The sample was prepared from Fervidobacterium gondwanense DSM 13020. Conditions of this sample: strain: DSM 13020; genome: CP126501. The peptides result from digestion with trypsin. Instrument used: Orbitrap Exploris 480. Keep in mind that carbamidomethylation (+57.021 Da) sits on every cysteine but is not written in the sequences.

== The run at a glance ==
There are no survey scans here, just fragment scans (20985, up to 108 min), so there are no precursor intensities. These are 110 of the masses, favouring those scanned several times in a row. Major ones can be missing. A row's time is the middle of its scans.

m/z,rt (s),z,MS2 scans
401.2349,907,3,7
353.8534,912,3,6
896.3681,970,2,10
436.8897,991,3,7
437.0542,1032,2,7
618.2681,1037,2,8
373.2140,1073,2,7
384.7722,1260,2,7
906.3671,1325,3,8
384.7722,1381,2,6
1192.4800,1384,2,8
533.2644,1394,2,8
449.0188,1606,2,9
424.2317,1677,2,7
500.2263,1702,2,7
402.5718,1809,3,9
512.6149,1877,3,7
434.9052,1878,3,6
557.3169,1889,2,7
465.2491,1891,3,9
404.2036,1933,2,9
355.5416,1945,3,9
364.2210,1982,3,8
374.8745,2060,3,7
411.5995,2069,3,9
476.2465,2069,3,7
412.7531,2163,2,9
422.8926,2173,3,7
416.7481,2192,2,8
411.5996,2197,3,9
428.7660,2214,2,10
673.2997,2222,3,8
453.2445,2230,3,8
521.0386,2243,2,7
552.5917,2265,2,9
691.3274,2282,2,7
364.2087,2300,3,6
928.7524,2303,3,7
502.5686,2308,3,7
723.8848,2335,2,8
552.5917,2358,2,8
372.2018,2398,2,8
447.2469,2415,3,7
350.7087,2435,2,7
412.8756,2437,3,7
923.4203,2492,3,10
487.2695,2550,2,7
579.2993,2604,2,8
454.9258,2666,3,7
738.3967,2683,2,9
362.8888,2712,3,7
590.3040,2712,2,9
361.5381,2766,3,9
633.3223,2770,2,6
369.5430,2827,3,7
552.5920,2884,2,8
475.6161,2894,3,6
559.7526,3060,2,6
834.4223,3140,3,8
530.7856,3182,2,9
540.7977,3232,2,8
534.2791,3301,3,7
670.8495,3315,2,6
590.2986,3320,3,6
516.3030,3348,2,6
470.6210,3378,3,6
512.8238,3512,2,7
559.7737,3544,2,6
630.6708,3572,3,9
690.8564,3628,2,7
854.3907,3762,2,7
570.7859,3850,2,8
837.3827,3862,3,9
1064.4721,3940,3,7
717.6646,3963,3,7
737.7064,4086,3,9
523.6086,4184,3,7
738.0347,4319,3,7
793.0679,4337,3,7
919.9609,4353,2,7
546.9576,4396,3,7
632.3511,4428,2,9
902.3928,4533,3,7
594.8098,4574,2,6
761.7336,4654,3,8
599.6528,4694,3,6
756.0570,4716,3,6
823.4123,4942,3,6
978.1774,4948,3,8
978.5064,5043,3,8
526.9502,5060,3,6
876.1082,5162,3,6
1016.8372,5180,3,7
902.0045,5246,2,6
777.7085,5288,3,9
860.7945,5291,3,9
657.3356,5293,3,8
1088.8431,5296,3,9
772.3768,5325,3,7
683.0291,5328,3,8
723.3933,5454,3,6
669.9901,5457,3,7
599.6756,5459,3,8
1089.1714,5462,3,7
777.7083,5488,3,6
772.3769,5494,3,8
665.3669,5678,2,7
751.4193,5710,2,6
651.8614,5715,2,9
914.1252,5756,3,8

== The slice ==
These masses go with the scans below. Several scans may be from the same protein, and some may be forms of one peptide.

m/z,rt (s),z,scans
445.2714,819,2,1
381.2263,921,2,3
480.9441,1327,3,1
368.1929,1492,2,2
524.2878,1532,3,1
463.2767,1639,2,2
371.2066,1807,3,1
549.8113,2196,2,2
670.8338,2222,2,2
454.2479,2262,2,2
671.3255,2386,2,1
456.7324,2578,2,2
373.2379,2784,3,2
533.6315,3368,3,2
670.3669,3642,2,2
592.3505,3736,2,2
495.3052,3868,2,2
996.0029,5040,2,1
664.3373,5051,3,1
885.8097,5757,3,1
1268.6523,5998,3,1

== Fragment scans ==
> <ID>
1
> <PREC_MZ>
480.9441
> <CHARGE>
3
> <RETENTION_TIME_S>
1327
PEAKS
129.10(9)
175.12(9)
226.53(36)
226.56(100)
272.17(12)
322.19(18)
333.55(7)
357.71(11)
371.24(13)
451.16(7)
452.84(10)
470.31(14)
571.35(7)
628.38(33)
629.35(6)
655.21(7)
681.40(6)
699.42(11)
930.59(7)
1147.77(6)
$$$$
Identified fragments:
175.12	y1
272.17	y2
371.24	y3
470.31	y4
571.35	y5
628.38	y6
699.42	y7
129.10	b2²⁺
681.40	y7-H2O
Likeliest peptide: KKDGELAAGTVVPR
Certainty: 99%

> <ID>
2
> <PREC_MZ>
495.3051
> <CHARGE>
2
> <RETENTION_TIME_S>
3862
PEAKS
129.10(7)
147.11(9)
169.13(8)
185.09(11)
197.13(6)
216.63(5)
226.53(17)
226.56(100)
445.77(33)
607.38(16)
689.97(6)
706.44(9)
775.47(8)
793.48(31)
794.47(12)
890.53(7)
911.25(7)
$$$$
Identified fragments:
147.11	y1
607.38	y5
706.44	y6
793.48	y7
890.53	y8
445.77	y8²⁺
197.13	b2
129.10	y1-H2O
775.47	y7-H2O
169.13	a2
185.09	PS internal
Likeliest peptide: VPSVFVTLK
Certainty: 99%

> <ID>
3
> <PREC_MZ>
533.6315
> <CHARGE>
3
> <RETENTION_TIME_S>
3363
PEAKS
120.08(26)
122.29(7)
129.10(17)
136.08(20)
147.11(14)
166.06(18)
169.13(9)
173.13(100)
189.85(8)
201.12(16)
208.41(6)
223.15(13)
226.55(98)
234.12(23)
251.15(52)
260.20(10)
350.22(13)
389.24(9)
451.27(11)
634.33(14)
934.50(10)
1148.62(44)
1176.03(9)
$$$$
Identified fragments:
147.11	y1
260.20	y2
389.24	y3
1148.62	y10
201.12	b2
451.27	b4
934.50	b9
129.10	y1-H2O
173.13	a2
223.15	LH-CO internal
251.15	LH internal
350.22	VLH internal
136.08	imm Y
Likeliest peptide: TVLHPVEGTYIELK
Certainty: 90%

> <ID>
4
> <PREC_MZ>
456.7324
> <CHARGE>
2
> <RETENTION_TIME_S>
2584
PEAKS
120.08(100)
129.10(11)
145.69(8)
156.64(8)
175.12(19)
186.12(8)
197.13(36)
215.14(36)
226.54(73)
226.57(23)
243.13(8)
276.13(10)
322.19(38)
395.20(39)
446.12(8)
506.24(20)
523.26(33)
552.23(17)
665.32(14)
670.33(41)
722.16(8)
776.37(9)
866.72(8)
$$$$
Identified fragments:
175.12	y1
395.20	y3
523.26	y4
670.33	y5
243.13	b2
506.24	y4-NH3
215.14	a2
276.13	FQ internal
120.08	imm F
Likeliest peptide: ELFQGYR
Certainty: 98%

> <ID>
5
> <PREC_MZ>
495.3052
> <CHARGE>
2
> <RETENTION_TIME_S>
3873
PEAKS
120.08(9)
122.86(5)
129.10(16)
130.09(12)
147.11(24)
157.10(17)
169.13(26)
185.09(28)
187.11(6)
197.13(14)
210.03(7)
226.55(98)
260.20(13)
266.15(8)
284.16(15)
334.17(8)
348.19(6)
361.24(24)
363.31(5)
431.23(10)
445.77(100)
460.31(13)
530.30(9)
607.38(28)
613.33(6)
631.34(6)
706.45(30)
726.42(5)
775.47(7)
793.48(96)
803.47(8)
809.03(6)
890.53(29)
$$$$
The same precursor as scan 2 and at about the same time. The peaks in common include that scan's b2, y1, y5, y6, y7, y8 and y8²⁺.
Identified fragments:
147.11	y1
260.20	y2
361.24	y3
460.31	y4
607.38	y5
706.45	y6
793.48	y7
890.53	y8
445.77	y8²⁺
197.13	b2
284.16	b3
530.30	b5
129.10	y1-H2O
130.09	y1-NH3
775.47	y7-H2O
266.15	b3-H2O
169.13	a2
157.10	PS-CO internal
185.09	PS internal
187.11	SV internal
334.17	SVF internal
431.23	PSVF internal
120.08	imm F
Likeliest peptide: VPSVFVTLK
Certainty: 99%

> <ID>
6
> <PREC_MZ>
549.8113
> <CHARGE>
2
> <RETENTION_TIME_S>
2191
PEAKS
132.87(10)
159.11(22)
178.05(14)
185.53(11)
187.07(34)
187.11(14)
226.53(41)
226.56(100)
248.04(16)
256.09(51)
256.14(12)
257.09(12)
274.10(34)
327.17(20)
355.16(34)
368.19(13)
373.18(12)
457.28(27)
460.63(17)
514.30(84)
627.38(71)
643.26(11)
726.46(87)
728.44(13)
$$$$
Identified fragments:
457.28	y5
514.30	y6
627.38	y7
726.46	y8
187.07	b2
274.10	b3
373.18	b4
256.09	b3-H2O
355.16	b4-H2O
159.11	SV-CO internal
187.11	SV internal
Likeliest peptide: ADSVVIGGPGVK
Certainty: 99%

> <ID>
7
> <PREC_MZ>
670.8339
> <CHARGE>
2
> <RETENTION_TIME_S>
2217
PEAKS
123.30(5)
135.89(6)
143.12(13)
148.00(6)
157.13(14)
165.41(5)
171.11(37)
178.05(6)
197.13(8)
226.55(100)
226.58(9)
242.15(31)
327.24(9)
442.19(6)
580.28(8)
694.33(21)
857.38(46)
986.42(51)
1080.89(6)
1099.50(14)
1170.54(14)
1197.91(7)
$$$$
Identified fragments:
580.28	y5
694.33	y6
857.38	y7
986.42	y8
1099.50	y9
1170.54	y10
171.11	b2
242.15	b3
143.12	a2
Likeliest peptide: VAAIEYNGGQYR
Certainty: 99%

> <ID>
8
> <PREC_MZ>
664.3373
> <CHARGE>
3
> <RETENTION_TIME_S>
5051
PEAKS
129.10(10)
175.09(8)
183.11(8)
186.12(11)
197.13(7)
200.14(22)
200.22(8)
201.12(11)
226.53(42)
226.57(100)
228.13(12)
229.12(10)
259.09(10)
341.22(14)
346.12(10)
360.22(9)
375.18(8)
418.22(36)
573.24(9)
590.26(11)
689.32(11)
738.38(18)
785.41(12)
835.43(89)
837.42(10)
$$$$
Identified fragments:
360.22	y3
738.38	y6
835.43	y7
418.22	y7²⁺
228.13	b2
341.22	b3
785.41	b7
129.10	y1-H2O
200.14	a2
201.12	EV-CO internal
229.12	EV internal
259.09	EE internal
689.32	PYNTNV internal
Likeliest peptide: NLLTDEVEELPYNTNVK
Certainty: 90%

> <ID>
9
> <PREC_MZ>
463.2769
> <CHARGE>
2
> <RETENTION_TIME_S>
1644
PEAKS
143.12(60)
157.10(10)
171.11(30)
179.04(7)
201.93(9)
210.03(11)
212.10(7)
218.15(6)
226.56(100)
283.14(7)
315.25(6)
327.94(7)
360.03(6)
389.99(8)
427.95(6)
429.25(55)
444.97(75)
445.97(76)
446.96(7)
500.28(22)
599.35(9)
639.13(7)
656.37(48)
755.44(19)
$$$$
Identified fragments:
218.15	y2
429.25	y4
500.28	y5
599.35	y6
656.37	y7
755.44	y8
171.11	b2
143.12	a2
157.10	VG internal
212.10	PN internal
283.14	APN internal
Likeliest peptide: GIVGVAPNAK
Certainty: 99%

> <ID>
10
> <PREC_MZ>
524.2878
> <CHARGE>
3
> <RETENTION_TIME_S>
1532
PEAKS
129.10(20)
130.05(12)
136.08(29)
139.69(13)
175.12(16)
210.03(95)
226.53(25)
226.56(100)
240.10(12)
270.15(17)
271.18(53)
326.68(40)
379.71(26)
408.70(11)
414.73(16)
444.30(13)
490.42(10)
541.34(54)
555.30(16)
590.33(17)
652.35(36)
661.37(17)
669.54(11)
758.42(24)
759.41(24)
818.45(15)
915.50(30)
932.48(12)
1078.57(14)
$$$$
Identified fragments:
175.12	y1
444.30	y4
541.34	y5
271.18	y5²⁺
818.45	y8
915.50	y9
1078.57	y10
136.08	imm Y
Likeliest peptide: VQHKYPGGYPGVIR
Certainty: 90%
Likely co-fragmented peptide: LSSPATLNSR/2 at m/z 523.29, with y5 590.33, y6 661.37, y7 758.42, y9 932.48

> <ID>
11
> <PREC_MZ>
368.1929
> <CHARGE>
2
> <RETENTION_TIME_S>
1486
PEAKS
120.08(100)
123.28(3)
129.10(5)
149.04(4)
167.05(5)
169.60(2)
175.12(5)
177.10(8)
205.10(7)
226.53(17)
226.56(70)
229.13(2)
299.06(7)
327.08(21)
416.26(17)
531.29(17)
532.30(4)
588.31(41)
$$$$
Identified fragments:
175.12	y1
416.26	y4
531.29	y5
588.31	y6
205.10	b2
229.13	y2-NH3
177.10	a2
120.08	imm F
Likeliest peptide: FGDGIAR
Certainty: 98%

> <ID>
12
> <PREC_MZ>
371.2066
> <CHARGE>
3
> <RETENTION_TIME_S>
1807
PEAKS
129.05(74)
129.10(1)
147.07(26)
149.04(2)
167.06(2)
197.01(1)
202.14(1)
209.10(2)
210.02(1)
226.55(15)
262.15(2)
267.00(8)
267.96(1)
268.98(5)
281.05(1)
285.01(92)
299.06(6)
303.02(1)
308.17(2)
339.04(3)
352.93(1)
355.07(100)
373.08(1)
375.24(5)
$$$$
Identified fragments:
262.15	y2
375.24	y3
209.10	b2
308.17	b3
Likeliest peptide: AHVINAMLSR
Certainty: 90%

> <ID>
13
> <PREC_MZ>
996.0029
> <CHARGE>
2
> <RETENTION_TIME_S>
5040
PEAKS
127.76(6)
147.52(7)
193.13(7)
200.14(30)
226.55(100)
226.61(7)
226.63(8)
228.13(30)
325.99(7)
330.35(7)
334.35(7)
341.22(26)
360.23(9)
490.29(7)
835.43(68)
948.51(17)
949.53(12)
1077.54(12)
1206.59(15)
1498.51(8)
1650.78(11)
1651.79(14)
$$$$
The same neutral mass as scan 8, at another charge and at about the same time. Shared peaks include scan 8's b2, b3, y3 and y7.
Identified fragments:
360.23	y3
835.43	y7
948.51	y8
1077.54	y9
1206.59	y10
1650.78	y14
228.13	b2
341.22	b3
200.14	a2
1651.79	y14 iso1
Likeliest peptide: NLLTDEVEELPYNTNVK
Certainty: 90%

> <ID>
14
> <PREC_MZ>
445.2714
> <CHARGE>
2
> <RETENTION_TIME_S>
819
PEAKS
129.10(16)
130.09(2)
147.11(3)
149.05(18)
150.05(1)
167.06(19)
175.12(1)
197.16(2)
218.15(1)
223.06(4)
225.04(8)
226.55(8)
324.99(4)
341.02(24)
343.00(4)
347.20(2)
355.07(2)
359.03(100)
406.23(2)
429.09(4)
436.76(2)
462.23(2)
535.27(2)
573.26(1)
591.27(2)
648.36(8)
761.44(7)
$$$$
Identified fragments:
147.11	y1
218.15	y2
406.23	y4
535.27	y5
648.36	y6
761.44	y7
129.10	y1-H2O
130.09	y1-NH3
436.76	prec-NH3²⁺
Likeliest peptide: KLIESTAK
Certainty: 90%

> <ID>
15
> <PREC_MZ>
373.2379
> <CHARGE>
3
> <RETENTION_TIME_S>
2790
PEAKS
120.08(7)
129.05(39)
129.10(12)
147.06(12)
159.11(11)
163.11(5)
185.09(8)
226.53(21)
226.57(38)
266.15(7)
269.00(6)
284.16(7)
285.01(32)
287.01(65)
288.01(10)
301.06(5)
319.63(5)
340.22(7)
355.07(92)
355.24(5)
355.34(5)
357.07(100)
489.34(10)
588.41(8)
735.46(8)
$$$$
Relative to scan 5, the neutral mass is about 128.10 Da heavier. Recurring here: that scan's b3. Moved by the same mass: that scan's y3 to 489.34 (y4 here), y4 to 588.41 (y5 here), y5 to 735.46 (y6 here).
Identified fragments:
489.34	y4
588.41	y5
735.46	y6
340.22	y9³⁺
284.16	b3
129.10	y1-H2O
266.15	b3-H2O
120.08	imm F
Likeliest peptide: VPSVFVTLKK
Certainty: 90%

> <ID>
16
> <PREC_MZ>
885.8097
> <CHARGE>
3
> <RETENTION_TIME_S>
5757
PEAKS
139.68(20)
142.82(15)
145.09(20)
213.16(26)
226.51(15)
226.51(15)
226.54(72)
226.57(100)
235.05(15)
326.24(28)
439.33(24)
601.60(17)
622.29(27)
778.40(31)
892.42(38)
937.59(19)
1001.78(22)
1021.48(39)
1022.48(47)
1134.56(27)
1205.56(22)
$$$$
Identified fragments:
622.29	y6
778.40	y8
892.42	y9
1021.48	y10
1134.56	y11
213.16	b2
326.24	b3
439.33	b4
1022.48	y20-NH3²⁺
Likeliest peptide: VLIIVGGTQINNDLAIENGVDAGFGR
Certainty: 90%

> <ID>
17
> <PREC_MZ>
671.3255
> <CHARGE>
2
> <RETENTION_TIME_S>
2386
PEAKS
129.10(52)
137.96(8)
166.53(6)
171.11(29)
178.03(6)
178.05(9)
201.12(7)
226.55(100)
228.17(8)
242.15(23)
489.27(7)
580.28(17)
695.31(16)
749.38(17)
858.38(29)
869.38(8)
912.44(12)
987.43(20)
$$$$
Compared with scan 7, this peptide measures about 0.98 Da heavier. The peaks in common include scan 7's b2, b3 and y5. Moved by the same mass: scan 7's y6 to 695.31, y7 to 858.38, y8 to 987.43.
Identified fragments:
580.28	y5
695.31	y6
858.38	y7
987.43	y8
171.11	b2
242.15	b3
Likeliest peptide: VAAIEYN[Deamidated]GGQYR
Certainty: 98%

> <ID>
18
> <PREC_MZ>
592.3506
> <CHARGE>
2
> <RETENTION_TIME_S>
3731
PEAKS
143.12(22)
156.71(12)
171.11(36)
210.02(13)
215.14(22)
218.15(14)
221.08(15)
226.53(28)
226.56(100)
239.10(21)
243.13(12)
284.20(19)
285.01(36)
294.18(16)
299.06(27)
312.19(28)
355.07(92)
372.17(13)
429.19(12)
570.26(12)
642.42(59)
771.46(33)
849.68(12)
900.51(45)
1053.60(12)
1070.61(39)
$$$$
Identified fragments:
218.15	y2
642.42	y6
771.46	y7
900.51	y8
1070.61	y10
171.11	b2
284.20	b3
143.12	a2
294.18	PTI-H2O internal
312.19	PTI internal
Likeliest peptide: LGLEEPTIIAK
Certainty: 99%

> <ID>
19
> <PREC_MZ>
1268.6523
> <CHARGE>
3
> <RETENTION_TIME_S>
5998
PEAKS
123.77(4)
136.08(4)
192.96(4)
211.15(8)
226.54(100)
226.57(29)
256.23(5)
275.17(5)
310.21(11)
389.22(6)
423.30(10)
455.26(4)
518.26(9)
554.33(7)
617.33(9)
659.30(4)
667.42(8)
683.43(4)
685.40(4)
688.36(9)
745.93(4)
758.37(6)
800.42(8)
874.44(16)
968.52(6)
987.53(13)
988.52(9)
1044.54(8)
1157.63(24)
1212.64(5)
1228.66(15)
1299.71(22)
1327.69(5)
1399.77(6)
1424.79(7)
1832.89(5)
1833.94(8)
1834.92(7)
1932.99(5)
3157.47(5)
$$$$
Identified fragments:
275.17	y3
389.22	y4
518.26	y5
617.33	y6
688.36	y7
874.44	y8
987.53	y9
1157.63	y11
1228.66	y12
1299.71	y13
1832.89	y18
455.26	b4
554.33	b5
667.42	b6
1044.54	b9
1212.64	b11
1424.79	b13
211.15	PI internal
310.21	PIV internal
423.30	PIVI internal
136.08	imm Y
Likeliest peptide: IMPIVIFDDPALVGGNGYVGDDFVAAGIIWAVENGAK
Certainty: 90%

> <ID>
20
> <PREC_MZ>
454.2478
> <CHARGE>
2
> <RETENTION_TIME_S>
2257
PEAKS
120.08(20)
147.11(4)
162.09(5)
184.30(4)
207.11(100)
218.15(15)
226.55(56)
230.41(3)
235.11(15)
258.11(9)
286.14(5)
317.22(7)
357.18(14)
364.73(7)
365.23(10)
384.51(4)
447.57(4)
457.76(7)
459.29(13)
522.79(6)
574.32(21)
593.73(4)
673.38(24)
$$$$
Identified fragments:
147.11	y1
218.15	y2
317.22	y3
459.29	y5
574.32	y6
673.38	y7
235.11	b2
207.11	a2
258.11	DAA internal
286.14	VDA internal
357.18	VDAA internal
120.08	imm F
Likeliest peptide: SFVDAAVAK
Certainty: 99%

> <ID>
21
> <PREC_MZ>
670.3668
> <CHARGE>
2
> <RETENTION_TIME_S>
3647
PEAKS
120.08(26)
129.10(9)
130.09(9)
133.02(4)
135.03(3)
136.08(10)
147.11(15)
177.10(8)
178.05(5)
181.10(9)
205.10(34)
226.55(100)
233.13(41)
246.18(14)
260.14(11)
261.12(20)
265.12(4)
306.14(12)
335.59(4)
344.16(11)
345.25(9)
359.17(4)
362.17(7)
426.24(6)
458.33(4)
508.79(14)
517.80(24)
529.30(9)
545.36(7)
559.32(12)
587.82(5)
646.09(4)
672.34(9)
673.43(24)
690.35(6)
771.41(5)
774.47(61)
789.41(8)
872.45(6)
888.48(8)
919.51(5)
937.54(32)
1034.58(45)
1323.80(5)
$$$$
Identified fragments:
147.11	y1
246.18	y2
345.25	y3
458.33	y4
545.36	y5
774.47	y8
937.54	y9
1034.58	y10
517.80	y10²⁺
205.10	b2
306.14	b3
129.10	y1-H2O
130.09	y1-NH3
919.51	y9-H2O
508.79	y10-H2O²⁺
559.32	y11-H2O²⁺
587.82	y12-H2O²⁺
177.10	a2
233.13	PY-CO internal
261.12	PY internal
265.12	YT internal
344.16	TPY-H2O internal
362.17	TPY internal
120.08	imm F
136.08	imm Y
Likeliest peptide: FGTPYTGASLVVK
Certainty: 99%

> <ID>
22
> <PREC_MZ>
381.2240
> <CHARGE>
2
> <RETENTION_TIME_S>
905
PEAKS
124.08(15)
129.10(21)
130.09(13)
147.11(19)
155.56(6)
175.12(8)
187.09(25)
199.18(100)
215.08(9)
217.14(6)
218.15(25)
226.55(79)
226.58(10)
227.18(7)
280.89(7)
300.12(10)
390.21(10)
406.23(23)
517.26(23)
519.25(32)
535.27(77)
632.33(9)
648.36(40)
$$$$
Relative to scan 14, this peptide measures about 128.09 Da lighter. The peaks in common include that scan's y1, y2, y4, y5 and y6.
Identified fragments:
147.11	y1
218.15	y2
406.23	y4
535.27	y5
648.36	y6
227.18	b2
129.10	y1-H2O
130.09	y1-NH3
517.26	y5-H2O
199.18	a2
Likeliest peptide: LIESTAK
Certainty: 99%

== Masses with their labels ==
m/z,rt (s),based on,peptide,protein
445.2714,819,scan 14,KLIESTAK,"Serine protease, subtilisin family (A0A1M7TDR3)"
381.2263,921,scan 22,LIESTAK,"Serine protease, subtilisin family (A0A1M7TDR3)"
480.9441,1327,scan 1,KKDGELAAGTVVPR,"D-ornithine 4,5-aminomutase E subunit (A0A1M7RXY4)"
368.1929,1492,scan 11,FGDGIAR,"D-ornithine 4,5-aminomutase E subunit (A0A1M7RXY4)"
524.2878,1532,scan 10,VQHKYPGGYPGVIR,"Serine protease, subtilisin family (A0A1M7TDR3)"
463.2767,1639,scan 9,GIVGVAPNAK,"Serine protease, subtilisin family (A0A1M7TDR3)"
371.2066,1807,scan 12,AHVINAMLSR,"D-ornithine 4,5-aminomutase E subunit (A0A1M7RXY4)"
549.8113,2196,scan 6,ADSVVIGGPGVK,"Serine protease, subtilisin family (A0A1M7TDR3)"
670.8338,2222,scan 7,VAAIEYNGGQYR,"Serine protease, subtilisin family (A0A1M7TDR3)"
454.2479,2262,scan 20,SFVDAAVAK,"D-ornithine 4,5-aminomutase E subunit (A0A1M7RXY4)"
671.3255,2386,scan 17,VAAIEYN[Deamidated]GGQYR,"Serine protease, subtilisin family (A0A1M7TDR3)"
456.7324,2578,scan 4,ELFQGYR,"D-ornithine 4,5-aminomutase E subunit (A0A1M7RXY4)"
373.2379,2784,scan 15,VPSVFVTLKK,"Serine protease, subtilisin family (A0A1M7TDR3)"
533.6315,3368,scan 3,TVLHPVEGTYIELK,"D-ornithine 4,5-aminomutase E subunit (A0A1M7RXY4)"
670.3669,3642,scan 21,FGTPYTGASLVVK,"Serine protease, subtilisin family (A0A1M7TDR3)"
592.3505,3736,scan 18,LGLEEPTIIAK,"D-ornithine 4,5-aminomutase E subunit (A0A1M7RXY4)"
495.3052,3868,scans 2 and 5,VPSVFVTLK,"Serine protease, subtilisin family (A0A1M7TDR3)"
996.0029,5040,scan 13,NLLTDEVEELPYNTNVK,"Serine protease, subtilisin family (A0A1M7TDR3)"
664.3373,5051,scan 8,NLLTDEVEELPYNTNVK,"Serine protease, subtilisin family (A0A1M7TDR3)"
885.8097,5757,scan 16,VLIIVGGTQINNDLAIENGVDAGFGR,"D-ornithine 4,5-aminomutase E subunit (A0A1M7RXY4)"
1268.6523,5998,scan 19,IMPIVIFDDPALVGGNGYVGDDFVAAGIIWAVENGAK,"Serine protease, subtilisin family (A0A1M7TDR3)"

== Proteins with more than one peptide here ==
- Scans 1, 3, 4, 11, 12, 16, 18 and 20: 8 peptides of D-ornithine 4,5-aminomutase E subunit (SAMN02745226_00309, A0A1M7RXY4). These scans cover residues 197-205, 284-290, 310-319, 414-434, 537-561 and 686-711 of its 732 residues.
- Scans 2, 5, 6, 7, 8, 9, 10, 13, 14, 15, 17, 19, 21 and 22: 11 peptides of Serine protease, subtilisin family (SAMN02745226_01890, A0A1M7TDR3). These scans cover residues 248-294, 334-359, 367-378, 439-446, 493-502 and 589-618 of its 695 residues.